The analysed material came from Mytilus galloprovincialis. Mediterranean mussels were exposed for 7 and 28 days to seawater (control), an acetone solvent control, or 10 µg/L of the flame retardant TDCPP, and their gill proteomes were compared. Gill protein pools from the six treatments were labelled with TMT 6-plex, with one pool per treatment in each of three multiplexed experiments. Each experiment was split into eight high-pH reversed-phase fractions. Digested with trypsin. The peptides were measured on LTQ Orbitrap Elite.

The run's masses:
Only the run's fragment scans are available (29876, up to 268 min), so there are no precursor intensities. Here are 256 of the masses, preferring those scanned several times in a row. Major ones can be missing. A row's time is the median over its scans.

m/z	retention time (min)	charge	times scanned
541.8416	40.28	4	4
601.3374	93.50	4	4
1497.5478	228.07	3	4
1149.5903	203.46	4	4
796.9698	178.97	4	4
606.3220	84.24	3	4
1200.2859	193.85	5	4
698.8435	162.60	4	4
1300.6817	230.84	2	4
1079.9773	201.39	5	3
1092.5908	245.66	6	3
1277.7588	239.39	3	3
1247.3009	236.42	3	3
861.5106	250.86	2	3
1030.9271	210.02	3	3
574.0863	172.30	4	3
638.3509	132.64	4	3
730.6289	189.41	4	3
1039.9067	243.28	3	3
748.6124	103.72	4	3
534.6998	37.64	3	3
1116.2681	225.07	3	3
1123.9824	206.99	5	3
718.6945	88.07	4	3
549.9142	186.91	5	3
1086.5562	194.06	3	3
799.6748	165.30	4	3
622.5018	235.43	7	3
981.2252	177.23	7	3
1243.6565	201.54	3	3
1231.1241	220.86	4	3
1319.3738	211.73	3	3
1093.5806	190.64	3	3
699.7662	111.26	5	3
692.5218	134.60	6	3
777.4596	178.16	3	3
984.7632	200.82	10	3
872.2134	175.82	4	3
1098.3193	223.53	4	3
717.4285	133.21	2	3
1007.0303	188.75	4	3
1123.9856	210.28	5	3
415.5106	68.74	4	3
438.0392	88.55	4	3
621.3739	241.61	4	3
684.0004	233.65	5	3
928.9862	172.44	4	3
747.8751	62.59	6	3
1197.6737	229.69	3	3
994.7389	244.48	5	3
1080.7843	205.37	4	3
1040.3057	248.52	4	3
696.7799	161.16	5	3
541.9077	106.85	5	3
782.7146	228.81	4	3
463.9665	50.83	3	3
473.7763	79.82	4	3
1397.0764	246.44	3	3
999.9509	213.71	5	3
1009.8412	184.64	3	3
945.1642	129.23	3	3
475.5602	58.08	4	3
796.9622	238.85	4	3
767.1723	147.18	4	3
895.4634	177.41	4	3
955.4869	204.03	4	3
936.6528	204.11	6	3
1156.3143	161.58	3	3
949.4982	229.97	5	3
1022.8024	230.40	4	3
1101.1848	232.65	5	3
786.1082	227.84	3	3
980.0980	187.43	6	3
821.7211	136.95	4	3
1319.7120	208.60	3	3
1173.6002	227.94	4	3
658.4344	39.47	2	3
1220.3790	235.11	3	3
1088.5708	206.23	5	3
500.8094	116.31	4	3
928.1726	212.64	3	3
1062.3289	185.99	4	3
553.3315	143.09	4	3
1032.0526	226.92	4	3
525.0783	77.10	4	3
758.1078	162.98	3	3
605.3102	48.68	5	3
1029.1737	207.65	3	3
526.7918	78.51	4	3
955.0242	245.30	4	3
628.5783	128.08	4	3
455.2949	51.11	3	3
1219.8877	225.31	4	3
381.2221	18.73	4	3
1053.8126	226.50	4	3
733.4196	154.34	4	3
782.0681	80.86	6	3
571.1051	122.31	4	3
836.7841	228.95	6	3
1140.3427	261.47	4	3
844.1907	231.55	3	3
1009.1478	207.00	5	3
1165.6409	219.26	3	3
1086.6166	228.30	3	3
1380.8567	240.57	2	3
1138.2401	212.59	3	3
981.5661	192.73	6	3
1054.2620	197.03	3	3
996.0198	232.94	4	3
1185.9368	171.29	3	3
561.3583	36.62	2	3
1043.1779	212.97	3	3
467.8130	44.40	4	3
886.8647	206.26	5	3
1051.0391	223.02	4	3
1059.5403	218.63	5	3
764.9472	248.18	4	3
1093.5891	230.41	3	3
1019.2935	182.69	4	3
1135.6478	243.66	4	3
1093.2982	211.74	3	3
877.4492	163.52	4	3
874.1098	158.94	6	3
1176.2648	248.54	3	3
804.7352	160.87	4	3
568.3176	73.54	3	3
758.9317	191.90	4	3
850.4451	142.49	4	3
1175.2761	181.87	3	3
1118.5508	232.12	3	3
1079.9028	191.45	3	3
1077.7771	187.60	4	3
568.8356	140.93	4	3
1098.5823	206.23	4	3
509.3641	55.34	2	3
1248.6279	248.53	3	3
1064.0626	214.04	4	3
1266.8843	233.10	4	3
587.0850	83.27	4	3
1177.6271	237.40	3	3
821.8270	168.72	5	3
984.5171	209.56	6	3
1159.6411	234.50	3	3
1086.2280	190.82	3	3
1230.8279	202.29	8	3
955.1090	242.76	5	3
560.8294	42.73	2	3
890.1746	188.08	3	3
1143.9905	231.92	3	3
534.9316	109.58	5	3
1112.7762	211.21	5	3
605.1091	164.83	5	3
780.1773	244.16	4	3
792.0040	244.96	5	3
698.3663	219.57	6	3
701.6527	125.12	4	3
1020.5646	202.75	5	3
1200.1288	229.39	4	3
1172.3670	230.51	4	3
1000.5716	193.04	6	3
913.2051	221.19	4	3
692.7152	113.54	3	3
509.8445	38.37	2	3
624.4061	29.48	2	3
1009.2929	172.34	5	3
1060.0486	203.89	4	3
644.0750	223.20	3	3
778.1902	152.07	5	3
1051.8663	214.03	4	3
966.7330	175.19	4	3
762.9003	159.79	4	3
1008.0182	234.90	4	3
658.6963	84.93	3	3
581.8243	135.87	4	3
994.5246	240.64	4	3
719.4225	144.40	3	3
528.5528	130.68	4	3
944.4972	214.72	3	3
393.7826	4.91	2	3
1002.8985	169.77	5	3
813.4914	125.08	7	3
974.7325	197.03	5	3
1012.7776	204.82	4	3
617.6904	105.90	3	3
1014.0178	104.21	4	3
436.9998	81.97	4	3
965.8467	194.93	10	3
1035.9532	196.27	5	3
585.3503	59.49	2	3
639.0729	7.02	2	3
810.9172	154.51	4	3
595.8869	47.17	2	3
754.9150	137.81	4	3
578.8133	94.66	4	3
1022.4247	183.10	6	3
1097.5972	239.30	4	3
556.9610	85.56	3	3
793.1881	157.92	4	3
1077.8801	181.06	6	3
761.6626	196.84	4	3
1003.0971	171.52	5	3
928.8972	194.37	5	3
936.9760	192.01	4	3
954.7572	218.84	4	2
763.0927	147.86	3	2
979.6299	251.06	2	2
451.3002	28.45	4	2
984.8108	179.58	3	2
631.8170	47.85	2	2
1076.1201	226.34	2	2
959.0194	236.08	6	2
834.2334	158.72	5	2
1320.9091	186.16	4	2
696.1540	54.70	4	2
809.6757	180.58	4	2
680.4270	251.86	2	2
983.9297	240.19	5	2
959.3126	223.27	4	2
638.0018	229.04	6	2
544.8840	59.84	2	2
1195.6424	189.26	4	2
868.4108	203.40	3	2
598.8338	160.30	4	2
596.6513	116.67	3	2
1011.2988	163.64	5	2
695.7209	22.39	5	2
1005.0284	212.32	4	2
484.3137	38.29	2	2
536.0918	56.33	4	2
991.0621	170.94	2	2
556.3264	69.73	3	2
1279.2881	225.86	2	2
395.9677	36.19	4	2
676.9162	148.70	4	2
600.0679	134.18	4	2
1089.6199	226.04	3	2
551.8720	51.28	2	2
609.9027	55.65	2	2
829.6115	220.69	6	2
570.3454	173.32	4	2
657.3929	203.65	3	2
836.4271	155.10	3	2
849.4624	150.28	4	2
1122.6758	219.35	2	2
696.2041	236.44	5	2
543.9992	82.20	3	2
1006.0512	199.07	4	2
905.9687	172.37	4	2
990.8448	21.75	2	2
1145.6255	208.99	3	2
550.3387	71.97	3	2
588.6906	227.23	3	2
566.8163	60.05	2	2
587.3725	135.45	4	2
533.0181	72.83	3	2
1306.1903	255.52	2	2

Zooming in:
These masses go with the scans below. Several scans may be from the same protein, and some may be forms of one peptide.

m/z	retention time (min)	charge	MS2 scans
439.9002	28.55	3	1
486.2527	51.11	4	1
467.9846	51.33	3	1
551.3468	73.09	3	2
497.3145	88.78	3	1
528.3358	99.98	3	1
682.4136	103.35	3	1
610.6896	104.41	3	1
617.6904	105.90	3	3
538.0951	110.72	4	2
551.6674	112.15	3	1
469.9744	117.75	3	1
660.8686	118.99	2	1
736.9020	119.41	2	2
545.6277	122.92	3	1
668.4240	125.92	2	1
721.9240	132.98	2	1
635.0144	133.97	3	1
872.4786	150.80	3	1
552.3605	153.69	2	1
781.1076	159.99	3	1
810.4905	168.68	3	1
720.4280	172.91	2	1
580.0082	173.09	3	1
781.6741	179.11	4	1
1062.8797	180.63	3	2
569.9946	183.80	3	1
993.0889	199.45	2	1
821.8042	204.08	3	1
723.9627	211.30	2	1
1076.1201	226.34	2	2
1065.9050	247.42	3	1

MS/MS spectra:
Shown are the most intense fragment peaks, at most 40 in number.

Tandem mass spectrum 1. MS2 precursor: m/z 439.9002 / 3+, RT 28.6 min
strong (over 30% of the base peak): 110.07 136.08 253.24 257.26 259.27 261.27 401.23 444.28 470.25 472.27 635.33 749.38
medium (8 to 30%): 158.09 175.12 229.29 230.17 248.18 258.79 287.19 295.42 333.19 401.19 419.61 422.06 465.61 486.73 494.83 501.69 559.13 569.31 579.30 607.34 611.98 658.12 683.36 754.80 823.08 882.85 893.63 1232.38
Sequence: (+229.16)-GNAYNVHTGR [99%]
Protein: C1q domain-containing protein (MGAL_10B055842, A0A8B6D3X0)
Annotation: 110.07 [H immonium]; 136.08 [Y immonium]; 158.09 [y1-17]; 175.12 [y1]; 230.17 [tag ion]; 287.19 [b1]; 333.19 [y3]; 401.23 [b2]; 444.28 [a3]; 470.25 [y4]; 472.27 [b3]; 569.31 [y5]; 607.34 [a4]; 635.33 [b4]; 683.36 [y6]; 749.38 [b5]

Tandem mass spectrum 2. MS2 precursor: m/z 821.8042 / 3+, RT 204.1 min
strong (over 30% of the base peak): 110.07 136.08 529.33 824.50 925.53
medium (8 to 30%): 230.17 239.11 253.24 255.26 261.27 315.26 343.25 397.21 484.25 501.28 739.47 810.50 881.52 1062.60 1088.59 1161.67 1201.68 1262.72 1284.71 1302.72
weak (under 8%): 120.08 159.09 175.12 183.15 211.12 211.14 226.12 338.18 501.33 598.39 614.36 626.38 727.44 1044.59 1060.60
Sequence: (+229.16)-IWPLADYITVHTPLIPQTR [99%]
Protein: D-3-phosphoglycerate dehydrogenase (MGAL_10B088434, A0A8B6CAF7)
Annotation: 110.07 [H immonium]; 136.08 [Y immonium]; 159.09 [W immonium]; 175.12 [y1]; 183.15 [internal-PL-28]; 211.12 [internal-HT-28]; 211.14 [internal-PL]; 226.12 [internal-PQ]; 230.17 [tag ion]; 239.11 [internal-HT]; 315.26 [a1]; 338.18 [internal-TVH]; 343.25 [b1]; 397.21 [internal-PLAD]; 484.25 [y4-17]; 501.28 [y4]; 501.33 [a2]; 529.33 [b2]; 598.39 [a3]; 614.36 [y5]; 626.38 [b3]; 727.44 [y6]; 739.47 [b4]; 810.50 [b5]; 824.50 [y7]; 925.53 [b6]; 1044.59 [y9-18]; 1060.60 [a7]; 1062.60 [y9]; 1088.59 [b7]; 1161.67 [y10]; 1201.68 [b8]; 1262.72 [y11]; 1284.71 [b9-18]; 1302.72 [b9]

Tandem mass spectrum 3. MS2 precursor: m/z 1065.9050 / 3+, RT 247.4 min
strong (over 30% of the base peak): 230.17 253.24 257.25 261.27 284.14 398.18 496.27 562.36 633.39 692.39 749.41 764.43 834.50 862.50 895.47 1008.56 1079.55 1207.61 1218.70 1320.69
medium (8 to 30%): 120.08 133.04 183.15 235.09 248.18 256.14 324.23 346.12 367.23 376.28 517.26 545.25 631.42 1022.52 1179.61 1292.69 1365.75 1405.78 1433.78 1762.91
Sequence: (+229.16)-HEPVGIC(+57.02)GQIIPWNFPLLMMAWK(+229.16) [99%]
Protein: Omega-crystallin (MGAL_10B023521, A0A8B6GKQ4)
Annotation: 120.08 [F immonium]; 133.04 [C(cam) immonium]; 230.17 [tag ion]; 256.14 [internal-PW-28]; 284.14 [internal-PW]; 324.23 [internal-IIP]; 346.12 [internal-C(+57.02)GQ]; 367.23 [b1]; 376.28 [y1]; 398.18 [internal-PWN]; 496.27 [b2]; 545.25 [internal-PWNF]; 562.36 [y2]; 633.39 [y3]; 692.39 [b4]; 749.41 [b5]; 764.43 [y4]; 834.50 [a6]; 862.50 [b6]; 895.47 [y5]; 1008.56 [y6]; 1022.52 [b7]; 1079.55 [b8]; 1179.61 [a9]; 1207.61 [b9]; 1218.70 [y8]; 1292.69 [a10]; 1320.69 [b10]; 1365.75 [y9]; 1405.78 [a11]; 1433.78 [b11]

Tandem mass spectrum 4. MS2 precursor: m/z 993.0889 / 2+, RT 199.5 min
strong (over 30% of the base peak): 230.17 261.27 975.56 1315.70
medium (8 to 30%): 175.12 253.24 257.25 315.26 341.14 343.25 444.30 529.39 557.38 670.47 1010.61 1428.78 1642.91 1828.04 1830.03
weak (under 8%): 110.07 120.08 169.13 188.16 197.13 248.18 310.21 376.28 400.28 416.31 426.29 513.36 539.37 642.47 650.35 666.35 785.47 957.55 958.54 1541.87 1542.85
Sequence: (+229.16)-LTILPQDPVLFSGSLR [90%]
Protein: ABC-type glutathione-S-conjugate transporter (MGAL_10B069087, A0A8B6BQI9)
Annotation: 120.08 [F immonium]; 169.13 [internal-PV-28]; 175.12 [y1]; 197.13 [internal-PV]; 230.17 [tag ion]; 310.21 [internal-PVL]; 315.26 [a1]; 341.14 [internal-PQD]; 343.25 [b1]; 416.31 [a2]; 426.29 [b2-18]; 444.30 [b2]; 529.39 [a3]; 539.37 [b3-18]; 557.38 [b3]; 642.47 [a4]; 650.35 [internal-PQDPVL]; 666.35 [y6]; 670.47 [b4]; 957.55 [y9-18]; 958.54 [y9-17]; 975.56 [y9]; 1010.61 [b7]; 1315.70 [y12]; 1428.78 [y13]; 1541.87 [y14]; 1642.91 [y15]

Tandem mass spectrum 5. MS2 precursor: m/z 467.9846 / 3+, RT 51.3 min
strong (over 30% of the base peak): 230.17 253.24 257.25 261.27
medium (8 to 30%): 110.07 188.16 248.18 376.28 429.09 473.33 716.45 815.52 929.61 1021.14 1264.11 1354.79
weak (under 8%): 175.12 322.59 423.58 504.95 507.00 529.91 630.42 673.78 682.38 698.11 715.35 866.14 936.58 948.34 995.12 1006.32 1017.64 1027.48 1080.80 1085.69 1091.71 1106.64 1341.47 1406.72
Sequence: (+229.16)-K(+229.16)VAATPK(+229.16) [70%]
Protein: Zinc finger RNA-binding protein (MGAL_10B066543, A0A8B6FFE1), if the peptide is right
Annotation: 230.17 [tag ion]; 376.28 [y1]; 473.33 [y2]; 716.45 [y5]; 815.52 [y6]; 929.61 [b5]

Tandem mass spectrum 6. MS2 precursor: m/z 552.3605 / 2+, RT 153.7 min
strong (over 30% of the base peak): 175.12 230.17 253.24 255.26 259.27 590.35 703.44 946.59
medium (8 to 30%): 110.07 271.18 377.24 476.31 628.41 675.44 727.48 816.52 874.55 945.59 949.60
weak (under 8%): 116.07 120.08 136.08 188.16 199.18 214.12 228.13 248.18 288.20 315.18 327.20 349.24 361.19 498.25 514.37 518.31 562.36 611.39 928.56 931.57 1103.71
Sequence: (+229.16)-FVNLIIR [99%]
Protein: EF-hand domain-containing protein (MGAL_10B006061, A0A8B6FWZ8)
Annotation: 120.08 [F immonium]; 175.12 [y1]; 230.17 [tag ion]; 271.18 [y2-17]; 288.20 [y2]; 327.20 [internal-VNL]; 349.24 [a1]; 377.24 [b1]; 476.31 [b2]; 514.37 [y4]; 562.36 [a3]; 590.35 [b3]; 611.39 [y5-17]; 628.41 [y5]; 675.44 [a4]; 703.44 [b4]; 727.48 [y6]; 816.52 [b5]; 1103.71 [parent]

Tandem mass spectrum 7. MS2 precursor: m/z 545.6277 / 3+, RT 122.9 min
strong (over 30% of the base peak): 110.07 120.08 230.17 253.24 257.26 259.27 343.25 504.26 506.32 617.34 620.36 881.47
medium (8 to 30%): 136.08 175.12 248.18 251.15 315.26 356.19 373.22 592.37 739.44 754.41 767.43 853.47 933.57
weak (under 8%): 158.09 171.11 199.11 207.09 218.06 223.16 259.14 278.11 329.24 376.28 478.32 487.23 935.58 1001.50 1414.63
Sequence: (+229.16)-IYNFNHLMPTR [99%]
Protein: 60S ribosomal protein L27 (MGAL_10B017705, A0A8B6CM15)
Annotation: 110.07 [H immonium]; 120.08 [F immonium]; 136.08 [Y immonium]; 158.09 [y1-17]; 171.11 [internal-PT-28]; 175.12 [y1]; 199.11 [internal-PT]; 223.16 [internal-HL-28]; 230.17 [tag ion]; 251.15 [internal-HL]; 259.14 [y2-17]; 278.11 [internal-YN]; 315.26 [a1]; 343.25 [b1]; 356.19 [y3-17]; 373.22 [y3]; 478.32 [a2]; 487.23 [y4-17]; 504.26 [y4]; 506.32 [b2]; 592.37 [a3]; 617.34 [y5]; 620.36 [b3]; 739.44 [a4]; 754.41 [y6]; 767.43 [b4]; 853.47 [a5]; 881.47 [b5]; 1001.50 [b6-17]

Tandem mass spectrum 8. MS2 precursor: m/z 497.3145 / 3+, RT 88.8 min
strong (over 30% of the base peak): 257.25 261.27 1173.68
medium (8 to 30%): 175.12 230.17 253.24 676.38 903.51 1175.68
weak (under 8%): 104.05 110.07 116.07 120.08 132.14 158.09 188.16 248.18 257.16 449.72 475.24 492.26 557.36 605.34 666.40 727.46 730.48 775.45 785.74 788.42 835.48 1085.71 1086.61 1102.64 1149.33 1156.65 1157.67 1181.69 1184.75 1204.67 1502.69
Sequence: (+229.16)-K(+229.16)QVALSMVR [99%]
Protein: C1q domain-containing protein (MGAL_10B055842, A0A8B6D3X0)
Annotation: 104.05 [M immonium]; 158.09 [y1-17]; 175.12 [y1]; 230.17 [tag ion]; 257.16 [y2-17]; 475.24 [y4-17]; 492.26 [y4]; 605.34 [y5]; 676.38 [y6]; 775.45 [y7]; 903.51 [y8]; 1085.71 [b6]

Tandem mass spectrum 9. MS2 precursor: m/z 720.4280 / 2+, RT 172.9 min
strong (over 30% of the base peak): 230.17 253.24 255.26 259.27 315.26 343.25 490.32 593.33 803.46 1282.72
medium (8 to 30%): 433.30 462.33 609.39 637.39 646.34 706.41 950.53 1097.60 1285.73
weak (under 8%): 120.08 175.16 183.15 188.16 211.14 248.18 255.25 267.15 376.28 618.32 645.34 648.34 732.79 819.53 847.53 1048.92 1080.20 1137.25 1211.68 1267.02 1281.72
Sequence: (+229.16)-IFFPLC(+57.02)GK(+229.16) [99%]
Protein: thiopurine S-methyltransferase (MGAL_10B062599, A0A8B6DL36)
Annotation: 120.08 [F immonium]; 183.15 [internal-PL-28]; 211.14 [internal-PL]; 230.17 [tag ion]; 315.26 [a1]; 343.25 [b1]; 376.28 [y1]; 433.30 [y2]; 462.33 [a2]; 490.32 [b2]; 593.33 [y3]; 609.39 [a3]; 637.39 [b3]; 706.41 [y4]; 803.46 [y5]; 819.53 [a5]; 847.53 [b5]; 950.53 [y6]; 1097.60 [y7]

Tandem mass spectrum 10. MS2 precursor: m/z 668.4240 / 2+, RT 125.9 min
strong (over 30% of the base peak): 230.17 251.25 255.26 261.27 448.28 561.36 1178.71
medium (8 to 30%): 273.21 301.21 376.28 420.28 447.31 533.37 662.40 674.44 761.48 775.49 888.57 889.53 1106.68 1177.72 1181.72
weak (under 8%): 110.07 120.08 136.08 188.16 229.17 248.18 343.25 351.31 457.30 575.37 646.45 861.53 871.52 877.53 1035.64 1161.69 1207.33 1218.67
Sequence: (+229.16)-AFLLSQAK(+229.16) [99%]
Protein: Sperm-associated antigen 17 (MGAL_10B059837, A0A8B6EU46)
Annotation: 120.08 [F immonium]; 230.17 [tag ion]; 273.21 [a1]; 301.21 [b1]; 376.28 [y1]; 420.28 [a2]; 447.31 [y2]; 448.28 [b2]; 533.37 [a3]; 561.36 [b3]; 575.37 [y3]; 646.45 [a4]; 662.40 [y4]; 674.44 [b4]; 761.48 [b5]; 775.49 [y5]; 861.53 [a6]; 871.52 [b6-18]; 888.57 [y6]; 889.53 [b6]; 1035.64 [y7]

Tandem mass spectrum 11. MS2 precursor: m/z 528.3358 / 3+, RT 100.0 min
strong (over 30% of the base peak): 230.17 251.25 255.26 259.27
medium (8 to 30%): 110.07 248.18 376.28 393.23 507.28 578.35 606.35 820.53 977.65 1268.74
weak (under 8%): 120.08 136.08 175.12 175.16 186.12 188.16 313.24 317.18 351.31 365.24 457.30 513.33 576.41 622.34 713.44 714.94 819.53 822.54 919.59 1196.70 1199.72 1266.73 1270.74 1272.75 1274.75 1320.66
Sequence: (+229.16)-YNVPFK(+229.16)K(+229.16) [90%]
Protein: Dynein heavy chain, axonemal (MGAL_10B002493, A0A8B6FN07)
Annotation: 120.08 [F immonium]; 136.08 [Y immonium]; 230.17 [tag ion]; 365.24 [a1]; 376.28 [y1]; 393.23 [b1]; 507.28 [b2]; 578.35 [a3]; 606.35 [b3]; 977.65 [y4]

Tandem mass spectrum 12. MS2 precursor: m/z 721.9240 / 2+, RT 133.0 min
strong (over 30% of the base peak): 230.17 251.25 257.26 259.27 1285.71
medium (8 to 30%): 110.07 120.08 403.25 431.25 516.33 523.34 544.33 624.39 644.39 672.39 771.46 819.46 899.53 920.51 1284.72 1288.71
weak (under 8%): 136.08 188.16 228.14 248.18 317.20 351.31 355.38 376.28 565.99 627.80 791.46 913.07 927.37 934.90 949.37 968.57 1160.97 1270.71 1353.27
Sequence: (+229.16)-SNLQFTFK(+229.16) [99%]
Protein: Serpin B (MGAL_10B046390, A0A8B6EWL8)
Annotation: 120.08 [F immonium]; 230.17 [tag ion]; 317.20 [b1]; 376.28 [y1]; 403.25 [a2]; 431.25 [b2]; 516.33 [a3]; 523.34 [y2]; 544.33 [b3]; 624.39 [y3]; 644.39 [a4]; 672.39 [b4]; 771.46 [y4]; 791.46 [a5]; 819.46 [b5]; 899.53 [y5]; 920.51 [b6]

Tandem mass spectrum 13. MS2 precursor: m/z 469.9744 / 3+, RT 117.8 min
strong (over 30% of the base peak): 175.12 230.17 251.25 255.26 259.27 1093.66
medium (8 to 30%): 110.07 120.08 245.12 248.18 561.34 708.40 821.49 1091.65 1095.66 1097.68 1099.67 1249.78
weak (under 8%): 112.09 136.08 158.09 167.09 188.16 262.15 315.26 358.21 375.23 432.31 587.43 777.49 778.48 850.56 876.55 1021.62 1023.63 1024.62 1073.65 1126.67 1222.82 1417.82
Sequence: (+229.16)-K(+229.16)LFSVLSR [99%]
Protein: Sperm-associated antigen 17 (MGAL_10B059837, A0A8B6EU46)
Annotation: 112.09 [R-17 immonium]; 120.08 [F immonium]; 158.09 [y1-17]; 175.12 [y1]; 230.17 [tag ion]; 245.12 [y2-17]; 262.15 [y2]; 358.21 [y3-17]; 375.23 [y3]; 561.34 [y5]; 587.43 [b1]; 708.40 [y6]; 821.49 [y7]

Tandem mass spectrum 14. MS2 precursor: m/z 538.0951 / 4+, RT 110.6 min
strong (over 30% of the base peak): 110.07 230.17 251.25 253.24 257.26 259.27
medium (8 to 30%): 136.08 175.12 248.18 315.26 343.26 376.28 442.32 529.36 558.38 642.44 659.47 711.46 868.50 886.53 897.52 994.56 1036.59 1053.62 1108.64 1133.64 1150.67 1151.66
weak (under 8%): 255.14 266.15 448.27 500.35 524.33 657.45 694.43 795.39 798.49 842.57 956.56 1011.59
Sequence: (+229.16)-LVSLK(+229.16)PPASSGIIRPR [99%]
Protein: Sperm-associated antigen 17 (MGAL_10B059837, A0A8B6EU46)
Annotation: 175.12 [y1]; 230.17 [tag ion]; 255.14 [y2-17]; 266.15 [internal-PPA]; 315.26 [a1]; 343.26 [b1]; 442.32 [b2]; 500.35 [b5(2+)]; 524.33 [y4-17]; 529.36 [b3]; 558.38 [internal-SLK(+229.16)]; 642.44 [b4]; 657.45 [internal-VSLK(+229.16)]; 694.43 [y6-17]; 711.46 [y6]; 798.49 [y7]; 868.50 [y8-17]; 956.56 [y9]; 1036.59 [y10-17]; 1053.62 [y10]; 1133.64 [y11-17]; 1150.67 [y11]

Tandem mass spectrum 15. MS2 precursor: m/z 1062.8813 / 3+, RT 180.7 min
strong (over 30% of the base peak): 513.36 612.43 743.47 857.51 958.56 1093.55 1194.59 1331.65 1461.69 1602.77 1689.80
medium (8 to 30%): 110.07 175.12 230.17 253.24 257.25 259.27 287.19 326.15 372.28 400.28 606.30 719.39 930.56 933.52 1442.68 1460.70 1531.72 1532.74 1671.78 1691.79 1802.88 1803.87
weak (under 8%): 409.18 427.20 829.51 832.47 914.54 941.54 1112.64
Sequence: (+229.16)-GIIVMNTPGGNTLSAAEHTC(+57.02)TLIC(+57.02)ALSR [99%]
Protein: D-3-phosphoglycerate dehydrogenase (MGAL_10B088434, A0A8B6CAF7)
Annotation: 110.07 [H immonium]; 175.12 [y1]; 230.17 [tag ion]; 287.19 [b1]; 326.15 [internal-PGGN]; 372.28 [a2]; 400.28 [b2]; 409.18 [internal-AAEH]; 427.20 [internal-PGGNT]; 513.36 [b3]; 606.30 [y5]; 612.43 [b4]; 719.39 [y6]; 743.47 [b5]; 829.51 [a6]; 832.47 [y7]; 857.51 [b6]; 930.56 [a7]; 933.52 [y8]; 958.56 [b7]; 1093.55 [y9]; 1112.64 [b9]; 1194.59 [y10]; 1331.65 [y11]; 1442.68 [y12-18]; 1460.70 [y12]; 1461.69 [y12 M+1]; 1531.72 [y13]; 1602.77 [y14]; 1689.80 [y15]; 1802.88 [y16]; 1803.87 [y16 M+1]

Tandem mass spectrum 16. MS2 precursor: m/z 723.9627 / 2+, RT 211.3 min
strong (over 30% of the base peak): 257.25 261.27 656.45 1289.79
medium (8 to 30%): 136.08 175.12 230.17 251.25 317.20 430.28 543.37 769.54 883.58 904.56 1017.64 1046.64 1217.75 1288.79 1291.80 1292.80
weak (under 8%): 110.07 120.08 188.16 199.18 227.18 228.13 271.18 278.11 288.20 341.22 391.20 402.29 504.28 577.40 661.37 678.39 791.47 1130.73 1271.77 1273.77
Sequence: (+229.16)-SLLLLNYLIR [99%]
Protein: ENTH domain-containing protein (MGAL_10B092341A, A0A8B6GQZ1)
Annotation: 136.08 [Y immonium]; 175.12 [y1]; 230.17 [tag ion]; 271.18 [y2-17]; 288.20 [y2]; 317.20 [b1]; 341.22 [internal-LLN]; 391.20 [internal-LNY]; 402.29 [a2]; 430.28 [b2]; 504.28 [internal-LLNY]; 543.37 [b3]; 656.45 [b4]; 661.37 [y5-17]; 678.39 [y5]; 769.54 [b5]; 791.47 [y6]; 883.58 [b6]; 904.56 [y7]; 1017.64 [y8]; 1046.64 [b7]; 1130.73 [y9]

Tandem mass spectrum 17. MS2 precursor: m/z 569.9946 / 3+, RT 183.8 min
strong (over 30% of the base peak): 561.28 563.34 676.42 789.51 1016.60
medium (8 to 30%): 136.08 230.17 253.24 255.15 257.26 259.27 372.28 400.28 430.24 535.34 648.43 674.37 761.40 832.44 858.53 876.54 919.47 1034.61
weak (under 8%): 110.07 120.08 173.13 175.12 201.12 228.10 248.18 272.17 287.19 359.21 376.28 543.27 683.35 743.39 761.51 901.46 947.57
Sequence: (+229.16)-GLYLLSASIMASPR [99%]
Protein: C1q domain-containing protein (MGAL_10B055842, A0A8B6D3X0)
Annotation: 136.08 [Y immonium]; 173.13 [internal-LS-28]; 175.12 [y1]; 201.12 [internal-LS]; 230.17 [tag ion]; 255.15 [y2-17]; 272.17 [y2]; 287.19 [b1]; 359.21 [y3]; 372.28 [a2]; 400.28 [b2]; 430.24 [y4]; 535.34 [a3]; 543.27 [y5-18]; 561.28 [y5]; 563.34 [b3]; 648.43 [a4]; 674.37 [y6]; 676.42 [b4]; 743.39 [y7-18]; 761.40 [y7]; 761.51 [a5]; 789.51 [b5]; 832.44 [y8]; 858.53 [b6-18]; 876.54 [b6]; 901.46 [y9-18]; 919.47 [y9]; 947.57 [b7]; 1016.60 [b8-18]; 1034.61 [b8]

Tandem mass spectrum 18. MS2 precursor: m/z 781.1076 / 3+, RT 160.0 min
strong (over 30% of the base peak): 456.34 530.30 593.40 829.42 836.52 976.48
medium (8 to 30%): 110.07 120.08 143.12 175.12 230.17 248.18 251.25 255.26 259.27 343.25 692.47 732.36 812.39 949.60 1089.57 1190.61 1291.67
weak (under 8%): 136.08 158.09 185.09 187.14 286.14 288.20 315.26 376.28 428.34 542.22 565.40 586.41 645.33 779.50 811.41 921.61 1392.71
Sequence: (+229.16)-LIHVSGITTTLFPSDGGQIR [99%]
Protein: Sperm-associated antigen 17 (MGAL_10B059837, A0A8B6EU46)
Annotation: 110.07 [H immonium]; 120.08 [F immonium]; 158.09 [y1-17]; 175.12 [y1]; 185.09 [internal-PS]; 230.17 [tag ion]; 288.20 [y2]; 315.26 [a1]; 343.25 [b1]; 428.34 [a2]; 456.34 [b2]; 530.30 [y5]; 542.22 [internal-PSDGGQ]; 565.40 [a3]; 593.40 [b3]; 645.33 [y6]; 692.47 [b4]; 732.36 [y7]; 779.50 [b5]; 811.41 [y8-18]; 812.39 [y8-17]; 829.42 [y8]; 836.52 [b6]; 921.61 [a7]; 949.60 [b7]; 976.48 [y9]; 1089.57 [y10]; 1190.61 [y11]; 1291.67 [y12]; 1392.71 [y13]

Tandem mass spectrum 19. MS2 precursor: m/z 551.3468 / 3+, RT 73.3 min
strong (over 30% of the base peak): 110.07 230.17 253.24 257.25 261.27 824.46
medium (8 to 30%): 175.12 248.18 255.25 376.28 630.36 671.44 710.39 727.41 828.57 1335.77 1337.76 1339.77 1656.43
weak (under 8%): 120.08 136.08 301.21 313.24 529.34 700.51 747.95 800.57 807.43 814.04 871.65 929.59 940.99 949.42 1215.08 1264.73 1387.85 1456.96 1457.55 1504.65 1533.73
Sequence: (+229.16)-LK(+229.16)QPPPSTGLR [95%]
Protein: Sperm-associated antigen 17 (MGAL_10B059837, A0A8B6EU46)
Annotation: 175.12 [y1]; 230.17 [tag ion]; 630.36 [y6]; 700.51 [b2]; 710.39 [y7-17]; 727.41 [y7]; 800.57 [a3]; 807.43 [y8-17]; 824.46 [y8]; 828.57 [b3]

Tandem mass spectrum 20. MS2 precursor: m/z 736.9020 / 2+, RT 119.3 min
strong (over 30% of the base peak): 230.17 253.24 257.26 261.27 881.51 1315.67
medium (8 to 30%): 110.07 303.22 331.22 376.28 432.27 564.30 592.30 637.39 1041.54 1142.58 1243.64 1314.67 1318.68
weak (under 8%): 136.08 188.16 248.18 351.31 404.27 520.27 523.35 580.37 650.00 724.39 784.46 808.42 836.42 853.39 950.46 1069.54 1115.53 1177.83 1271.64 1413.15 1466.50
Sequence: (+229.16)-TTC(+57.02)PFGGFK(+229.16) [99%]
Protein: Omega-crystallin (MGAL_10B023521, A0A8B6GKQ4)
Annotation: 230.17 [tag ion]; 303.22 [a1]; 331.22 [b1]; 376.28 [y1]; 404.27 [a2]; 432.27 [b2]; 523.35 [y2]; 564.30 [a3]; 580.37 [y3]; 592.30 [b3]; 637.39 [y4]; 784.46 [y5]; 808.42 [a5]; 836.42 [b5]; 881.51 [y6]; 950.46 [b7]; 1041.54 [y7]; 1142.58 [y8]

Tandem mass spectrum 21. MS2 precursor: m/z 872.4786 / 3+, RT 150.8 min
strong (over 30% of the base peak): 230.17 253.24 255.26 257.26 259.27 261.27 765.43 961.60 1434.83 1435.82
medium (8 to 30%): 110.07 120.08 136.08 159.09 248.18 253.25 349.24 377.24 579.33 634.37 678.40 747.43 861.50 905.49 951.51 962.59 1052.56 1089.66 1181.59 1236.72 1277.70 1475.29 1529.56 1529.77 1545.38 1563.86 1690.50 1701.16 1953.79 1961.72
Sequence: (+229.16)-FTTVSWTEPTFQGASTIK(+229.16)R [99%]
Protein: Uncharacterized protein (MGAL_10B087800, A0A8B6HRU8)
Annotation: 120.08 [F immonium]; 159.09 [W immonium]; 230.17 [tag ion]; 349.24 [a1]; 377.24 [b1]; 579.33 [b3]; 678.40 [b4]; 747.43 [b5-18]; 765.43 [b5]; 951.51 [b6]; 961.60 [y7]; 1052.56 [b7]; 1089.66 [y8]; 1181.59 [b8]; 1236.72 [y9]; 1434.83 [y11]; 1563.86 [y12]

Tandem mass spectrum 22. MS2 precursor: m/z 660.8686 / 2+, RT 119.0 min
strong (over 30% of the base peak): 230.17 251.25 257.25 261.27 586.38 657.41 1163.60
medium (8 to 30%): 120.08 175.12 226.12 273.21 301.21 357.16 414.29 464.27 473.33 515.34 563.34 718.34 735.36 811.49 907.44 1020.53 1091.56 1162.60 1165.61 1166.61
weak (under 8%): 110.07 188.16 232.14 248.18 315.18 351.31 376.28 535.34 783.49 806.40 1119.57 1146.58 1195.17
Sequence: (+229.16)-AITAPQMFGR [99%]
Protein: Dynein heavy chain, axonemal (MGAL_10B002493, A0A8B6FN07)
Annotation: 120.08 [F immonium]; 175.12 [y1]; 230.17 [tag ion]; 232.14 [y2]; 273.21 [a1]; 301.21 [b1]; 357.16 [internal-PQM]; 414.29 [b2]; 515.34 [b3]; 586.38 [b4]; 718.34 [y6-17]; 735.36 [y6]; 783.49 [a6]; 806.40 [y7]; 811.49 [b6]; 907.44 [y8]; 1020.53 [y9]

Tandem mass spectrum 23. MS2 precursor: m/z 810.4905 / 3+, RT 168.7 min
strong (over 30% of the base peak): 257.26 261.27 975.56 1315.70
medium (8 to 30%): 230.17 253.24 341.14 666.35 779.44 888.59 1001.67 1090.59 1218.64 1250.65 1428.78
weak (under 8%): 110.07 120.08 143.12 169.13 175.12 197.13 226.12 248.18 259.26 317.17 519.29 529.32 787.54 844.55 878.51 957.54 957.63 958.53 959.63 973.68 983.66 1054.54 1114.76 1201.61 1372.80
Compared with scan 4, the neutral mass is about 444.29 Da heavier. Recurring here: scan 4's y1, y6, y9, y12 and y13. Moved by the same mass: that scan's b1 to 787.54 (b3 here), b2 to 888.59 (b4 here), b3 to 1001.67 (b5 here), b4 to 1114.76 (b6 here).
Sequence: (+229.16)-SK(+229.16)LTILPQDPVLFSGSLR [99%]
Protein: ABC-type glutathione-S-conjugate transporter (MGAL_10B069087, A0A8B6BQI9)
Annotation: 120.08 [F immonium]; 169.13 [internal-PV-28]; 175.12 [y1]; 197.13 [internal-PV]; 226.12 [internal-PQ]; 230.17 [tag ion]; 341.14 [internal-PQD]; 519.29 [y5]; 666.35 [y6]; 779.44 [y7]; 787.54 [b3]; 878.51 [y8]; 888.59 [b4]; 957.54 [y9-18]; 958.53 [y9-17]; 973.68 [a5]; 975.56 [y9]; 983.66 [b5-18]; 1001.67 [b5]; 1090.59 [y10]; 1114.76 [b6]; 1201.61 [y11-17]; 1218.64 [y11]; 1315.70 [y12]; 1428.78 [y13]

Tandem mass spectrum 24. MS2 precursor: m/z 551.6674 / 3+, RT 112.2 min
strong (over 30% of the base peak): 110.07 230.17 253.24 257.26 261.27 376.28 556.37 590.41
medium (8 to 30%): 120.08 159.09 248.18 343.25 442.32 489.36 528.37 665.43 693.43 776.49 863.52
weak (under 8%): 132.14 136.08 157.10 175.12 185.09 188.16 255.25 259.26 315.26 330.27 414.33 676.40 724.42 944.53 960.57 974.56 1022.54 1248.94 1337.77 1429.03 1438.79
Sequence: (+229.16)-LVNHPSWTLK(+229.16) [99%]
Protein: Dynein heavy chain, axonemal (MGAL_10B002493, A0A8B6FN07)
Annotation: 110.07 [H immonium]; 157.10 [internal-PS-28]; 159.09 [W immonium]; 185.09 [internal-PS]; 230.17 [tag ion]; 315.26 [a1]; 343.25 [b1]; 376.28 [y1]; 414.33 [a2]; 442.32 [b2]; 489.36 [y2]; 528.37 [a3]; 556.37 [b3]; 590.41 [y3]; 665.43 [a4]; 676.40 [b4-17]; 693.43 [b4]; 776.49 [y4]; 863.52 [y5]; 960.57 [y6]

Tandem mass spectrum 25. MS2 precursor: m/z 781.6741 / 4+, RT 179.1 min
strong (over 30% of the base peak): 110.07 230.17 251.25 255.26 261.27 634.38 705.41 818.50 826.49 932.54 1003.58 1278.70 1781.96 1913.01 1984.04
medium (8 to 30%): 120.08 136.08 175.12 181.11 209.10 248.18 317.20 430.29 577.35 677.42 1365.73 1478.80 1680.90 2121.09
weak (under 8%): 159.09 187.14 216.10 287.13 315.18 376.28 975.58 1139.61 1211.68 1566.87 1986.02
Sequence: (+229.16)-SLFGAINAHAMTNALSPESRPWVVLGR [99%]
Protein: D-3-phosphoglycerate dehydrogenase (MGAL_10B088434, A0A8B6CAF7)
Annotation: 110.07 [H immonium]; 120.08 [F immonium]; 159.09 [W immonium]; 175.12 [y1]; 181.11 [internal-AH-28]; 209.10 [internal-AH]; 216.10 [internal-TN]; 230.17 [tag ion]; 287.13 [internal-TNA]; 317.20 [b1]; 430.29 [b2]; 577.35 [b3]; 634.38 [b4]; 677.42 [a5]; 705.41 [b5]; 818.50 [b6]; 826.49 [y7]; 932.54 [b7]; 975.58 [a8]; 1003.58 [b8]; 1211.68 [b10]; 1278.70 [y11-17]; 1365.73 [y12-17]; 1478.80 [y13-17]; 1566.87 [y14]; 1781.96 [y16]; 1913.01 [y17]; 1984.04 [y18]; 2121.09 [y19]

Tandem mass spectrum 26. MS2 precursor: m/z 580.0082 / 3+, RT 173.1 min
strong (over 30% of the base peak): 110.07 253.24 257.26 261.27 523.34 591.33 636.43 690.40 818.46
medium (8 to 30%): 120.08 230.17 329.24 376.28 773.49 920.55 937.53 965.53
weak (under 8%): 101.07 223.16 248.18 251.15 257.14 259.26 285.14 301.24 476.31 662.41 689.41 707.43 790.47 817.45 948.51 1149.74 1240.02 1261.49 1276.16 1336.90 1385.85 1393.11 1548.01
Sequence: (+229.16)-VFDVQFHLFK(+229.16) [99%]
Protein: Echinoderm microtubule-associated protein-like 6 (MGAL_10B049191, A0A8B6BJR3)
Annotation: 101.07 [Q immonium]; 110.07 [H immonium]; 120.08 [F immonium]; 223.16 [internal-HL-28]; 230.17 [tag ion]; 251.15 [internal-HL]; 257.14 [internal-FH-28]; 285.14 [internal-FH]; 301.24 [a1]; 329.24 [b1]; 376.28 [y1]; 476.31 [b2]; 523.34 [y2]; 591.33 [b3]; 636.43 [y3]; 662.41 [a4]; 690.40 [b4]; 773.49 [y4]; 790.47 [a5]; 818.46 [b5]; 920.55 [y5]; 937.53 [a6]; 948.51 [b6-17]; 965.53 [b6]

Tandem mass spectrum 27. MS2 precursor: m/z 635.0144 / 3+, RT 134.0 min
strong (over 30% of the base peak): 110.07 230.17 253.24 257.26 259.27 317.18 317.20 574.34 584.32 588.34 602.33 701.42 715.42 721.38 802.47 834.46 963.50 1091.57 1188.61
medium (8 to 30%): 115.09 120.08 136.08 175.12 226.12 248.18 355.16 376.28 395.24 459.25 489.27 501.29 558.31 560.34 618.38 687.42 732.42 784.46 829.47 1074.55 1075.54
Sequence: (+229.16)-SPSTLPQELYVFHR [99%]
Protein: Cilia- and flagella-associated protein 61 N-terminal domain-containing protein (MGAL_10B091724, A0A8B6H434)
Annotation: 110.07 [H immonium]; 120.08 [F immonium]; 136.08 [Y immonium]; 175.12 [y1]; 226.12 [internal-PQ]; 230.17 [tag ion]; 317.20 [b1]; 355.16 [internal-PQE]; 459.25 [y3]; 501.29 [b3]; 558.31 [y4]; 574.34 [a4]; 584.32 [b4-18]; 602.33 [b4]; 687.42 [a5]; 715.42 [b5]; 721.38 [y5]; 834.46 [y6]; 963.50 [y7]; 1091.57 [y8]; 1188.61 [y9]

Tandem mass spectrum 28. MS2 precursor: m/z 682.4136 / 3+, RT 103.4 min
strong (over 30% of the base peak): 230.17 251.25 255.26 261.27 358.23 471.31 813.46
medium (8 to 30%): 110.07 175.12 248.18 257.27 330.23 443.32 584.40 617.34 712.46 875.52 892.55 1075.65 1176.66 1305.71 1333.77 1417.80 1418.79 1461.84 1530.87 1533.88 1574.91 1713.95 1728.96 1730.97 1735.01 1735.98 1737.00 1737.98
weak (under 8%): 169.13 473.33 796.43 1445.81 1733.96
Sequence: (+229.16)-QIIQYK(+229.16)PVSNQLR [99%]
Protein: Sperm-associated antigen 17 (MGAL_10B059837, A0A8B6EU46)
Annotation: 175.12 [y1]; 230.17 [tag ion]; 330.23 [a1]; 358.23 [b1]; 443.32 [a2]; 471.31 [b2]; 584.40 [b3]; 617.34 [y5]; 712.46 [b4]; 796.43 [y7-17]; 813.46 [y7]; 875.52 [b5]; 1333.77 [y9]; 1461.84 [y10]; 1574.91 [y11]

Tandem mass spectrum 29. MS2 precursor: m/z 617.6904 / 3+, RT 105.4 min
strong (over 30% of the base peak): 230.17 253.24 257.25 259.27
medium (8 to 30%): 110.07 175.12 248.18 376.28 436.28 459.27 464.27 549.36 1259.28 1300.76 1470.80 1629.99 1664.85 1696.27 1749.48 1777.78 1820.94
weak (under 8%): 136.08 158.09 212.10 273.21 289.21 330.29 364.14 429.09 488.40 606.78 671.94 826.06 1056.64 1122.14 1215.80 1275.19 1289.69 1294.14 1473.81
Sequence: not identified

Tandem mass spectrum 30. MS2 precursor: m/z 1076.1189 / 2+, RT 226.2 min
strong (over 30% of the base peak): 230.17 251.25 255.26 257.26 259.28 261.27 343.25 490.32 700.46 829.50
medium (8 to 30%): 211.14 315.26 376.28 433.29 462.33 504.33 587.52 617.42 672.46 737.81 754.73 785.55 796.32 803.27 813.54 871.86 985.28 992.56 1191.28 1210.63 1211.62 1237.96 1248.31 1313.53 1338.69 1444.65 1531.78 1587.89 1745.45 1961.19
Sequence: (+229.16)-LFPLIQSMYPDLAGK(+229.16) [99%]
Protein: Polyadenylate-binding protein (MGAL_10B075193, A0A8B6E1W6)
Annotation: 230.17 [tag ion]; 315.26 [a1]; 343.25 [b1]; 376.28 [y1]; 433.29 [y2]; 462.33 [a2]; 490.32 [b2]; 504.33 [y3]; 617.42 [y4]; 672.46 [a4]; 700.46 [b4]; 785.55 [a5]; 813.54 [b5]; 829.50 [y6]; 992.56 [y7]; 1210.63 [y9]; 1338.69 [y10]

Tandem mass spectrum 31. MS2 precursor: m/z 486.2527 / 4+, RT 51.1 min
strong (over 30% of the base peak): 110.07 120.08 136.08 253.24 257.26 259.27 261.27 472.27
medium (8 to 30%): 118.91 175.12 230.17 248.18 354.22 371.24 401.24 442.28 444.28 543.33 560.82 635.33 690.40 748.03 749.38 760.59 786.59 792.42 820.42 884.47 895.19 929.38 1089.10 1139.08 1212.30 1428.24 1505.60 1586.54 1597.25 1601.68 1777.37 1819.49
Sequence: (+229.16)-GNAYNAHTGHFTAPVR [99%]
Protein: a variant or close relative of C1q domain-containing protein (MGAL_10B055842, A0A8B6D3X0)
Annotation: 110.07 [H immonium]; 120.08 [F immonium]; 136.08 [Y immonium]; 175.12 [y1]; 230.17 [tag ion]; 354.22 [y3-17]; 371.24 [y3]; 401.24 [b2]; 442.28 [y4]; 444.28 [a3]; 472.27 [b3]; 543.33 [y5]; 635.33 [b4]; 690.40 [y6]; 749.38 [b5]; 792.42 [a6]; 820.42 [b6]; 884.47 [y8]

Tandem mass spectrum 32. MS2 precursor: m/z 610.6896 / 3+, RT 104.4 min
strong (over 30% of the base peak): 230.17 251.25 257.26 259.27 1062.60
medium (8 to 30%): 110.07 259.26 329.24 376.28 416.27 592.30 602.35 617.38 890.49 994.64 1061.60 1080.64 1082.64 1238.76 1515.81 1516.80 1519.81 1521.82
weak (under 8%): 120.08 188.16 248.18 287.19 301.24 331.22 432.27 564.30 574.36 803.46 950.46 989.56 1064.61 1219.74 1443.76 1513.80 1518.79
Relative to scan 20, the neutral mass is about 357.26 Da heavier. Recurring here: that scan's b1, b2, b3, b7 and y1. Shifted by that mass: scan 20's y4 to 994.64 (y5 here), y6 to 1238.76 (y7 here).
Sequence: (+229.16)-TTC(+57.02)PFGGFK(+229.16)K(+229.16) [90%]
Protein: Omega-crystallin (MGAL_10B023521, A0A8B6GKQ4)
Annotation: 120.08 [F immonium]; 230.17 [tag ion]; 331.22 [b1]; 376.28 [y1]; 432.27 [b2]; 564.30 [a3]; 592.30 [b3]; 950.46 [b7]; 994.64 [y5]; 1238.76 [y7]

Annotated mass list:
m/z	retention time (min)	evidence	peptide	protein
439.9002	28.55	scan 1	(+229.16)-GNAYNVHTGR	C1q domain-containing protein (A0A8B6D3X0)
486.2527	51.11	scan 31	(+229.16)-GNAYNAHTGHFTAPVR	a variant or close relative of C1q domain-containing protein (A0A8B6D3X0)
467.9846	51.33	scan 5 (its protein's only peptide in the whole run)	(+229.16)-K(+229.16)VAATPK(+229.16) (uncertain)	Zinc finger RNA-binding protein (A0A8B6FFE1), if the peptide is right (rests on one peptide)
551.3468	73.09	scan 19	(+229.16)-LK(+229.16)QPPPSTGLR	Sperm-associated antigen 17 (A0A8B6EU46)
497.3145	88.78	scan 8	(+229.16)-K(+229.16)QVALSMVR	C1q domain-containing protein (A0A8B6D3X0)
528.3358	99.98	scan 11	(+229.16)-YNVPFK(+229.16)K(+229.16)	Dynein heavy chain, axonemal (A0A8B6FN07)
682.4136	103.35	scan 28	(+229.16)-QIIQYK(+229.16)PVSNQLR	Sperm-associated antigen 17 (A0A8B6EU46)
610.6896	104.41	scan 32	(+229.16)-TTC(+57.02)PFGGFK(+229.16)K(+229.16)	Omega-crystallin (A0A8B6GKQ4)
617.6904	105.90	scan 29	not assigned	-
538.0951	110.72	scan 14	(+229.16)-LVSLK(+229.16)PPASSGIIRPR	Sperm-associated antigen 17 (A0A8B6EU46)
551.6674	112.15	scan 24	(+229.16)-LVNHPSWTLK(+229.16)	Dynein heavy chain, axonemal (A0A8B6FN07)
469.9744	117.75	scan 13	(+229.16)-K(+229.16)LFSVLSR	Sperm-associated antigen 17 (A0A8B6EU46)
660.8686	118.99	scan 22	(+229.16)-AITAPQMFGR	Dynein heavy chain, axonemal (A0A8B6FN07)
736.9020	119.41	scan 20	(+229.16)-TTC(+57.02)PFGGFK(+229.16)	Omega-crystallin (A0A8B6GKQ4)
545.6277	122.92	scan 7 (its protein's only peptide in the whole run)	(+229.16)-IYNFNHLMPTR	60S ribosomal protein L27 (A0A8B6CM15) (rests on one peptide)
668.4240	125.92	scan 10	(+229.16)-AFLLSQAK(+229.16)	Sperm-associated antigen 17 (A0A8B6EU46)
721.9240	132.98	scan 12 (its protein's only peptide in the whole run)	(+229.16)-SNLQFTFK(+229.16)	Serpin B (A0A8B6EWL8) (rests on one peptide)
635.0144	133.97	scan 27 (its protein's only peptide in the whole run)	(+229.16)-SPSTLPQELYVFHR	Cilia- and flagella-associated protein 61 N-terminal domain-containing protein (A0A8B6H434) (rests on one peptide)
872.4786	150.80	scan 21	(+229.16)-FTTVSWTEPTFQGASTIK(+229.16)R	Uncharacterized protein (A0A8B6HRU8)
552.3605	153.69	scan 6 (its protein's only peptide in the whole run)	(+229.16)-FVNLIIR	EF-hand domain-containing protein (A0A8B6FWZ8) (rests on one peptide)
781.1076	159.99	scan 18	(+229.16)-LIHVSGITTTLFPSDGGQIR	Sperm-associated antigen 17 (A0A8B6EU46)
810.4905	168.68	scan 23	(+229.16)-SK(+229.16)LTILPQDPVLFSGSLR	ABC-type glutathione-S-conjugate transporter (A0A8B6BQI9)
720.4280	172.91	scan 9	(+229.16)-IFFPLC(+57.02)GK(+229.16)	thiopurine S-methyltransferase (A0A8B6DL36)
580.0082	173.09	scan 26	(+229.16)-VFDVQFHLFK(+229.16)	Echinoderm microtubule-associated protein-like 6 (A0A8B6BJR3)
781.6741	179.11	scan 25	(+229.16)-SLFGAINAHAMTNALSPESRPWVVLGR	D-3-phosphoglycerate dehydrogenase (A0A8B6CAF7)
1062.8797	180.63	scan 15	(+229.16)-GIIVMNTPGGNTLSAAEHTC(+57.02)TLIC(+57.02)ALSR	D-3-phosphoglycerate dehydrogenase (A0A8B6CAF7)
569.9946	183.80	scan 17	(+229.16)-GLYLLSASIMASPR	C1q domain-containing protein (A0A8B6D3X0)
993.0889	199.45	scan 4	(+229.16)-LTILPQDPVLFSGSLR	ABC-type glutathione-S-conjugate transporter (A0A8B6BQI9)
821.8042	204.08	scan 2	(+229.16)-IWPLADYITVHTPLIPQTR	D-3-phosphoglycerate dehydrogenase (A0A8B6CAF7)
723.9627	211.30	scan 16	(+229.16)-SLLLLNYLIR	ENTH domain-containing protein (A0A8B6GQZ1)
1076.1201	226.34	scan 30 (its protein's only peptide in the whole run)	(+229.16)-LFPLIQSMYPDLAGK(+229.16)	Polyadenylate-binding protein (A0A8B6E1W6) (rests on one peptide)
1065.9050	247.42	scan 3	(+229.16)-HEPVGIC(+57.02)GQIIPWNFPLLMMAWK(+229.16)	Omega-crystallin (A0A8B6GKQ4)

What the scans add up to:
- Scans 1, 8, 17 and 31: 4 peptides of C1q domain-containing protein (MGAL_10B055842, A0A8B6D3X0) or of its close relatives.
- Scans 2, 15 and 25: 3 peptides of D-3-phosphoglycerate dehydrogenase (MGAL_10B088434, A0A8B6CAF7). These scans cover residues 91-118, 196-214 and 311-337 of its 569 residues.
- Scans 3, 20 and 32: 3 peptides of Omega-crystallin (MGAL_10B023521, A0A8B6GKQ4). These scans cover residues 151-173 and 456-465 of its 540 residues.
- Scans 4 and 23: 2 peptides of ABC-type glutathione-S-conjugate transporter (MGAL_10B069087, A0A8B6BQI9). These scans cover residues 1394-1411 of its 1456 residues.
- Scans 10, 13, 14, 18, 19 and 28: 6 peptides of Sperm-associated antigen 17 (MGAL_10B059837, A0A8B6EU46). These scans cover residues 65-72, 1053-1072, 1775-1787, 1907-1914, 2195-2205 and 2286-2301 of its 2310 residues.
- Scans 11, 22 and 24: 3 peptides of Dynein heavy chain, axonemal (MGAL_10B002493, A0A8B6FN07). These scans cover residues 969-975, 1573-1582 and 1633-1642 of its 3966 residues.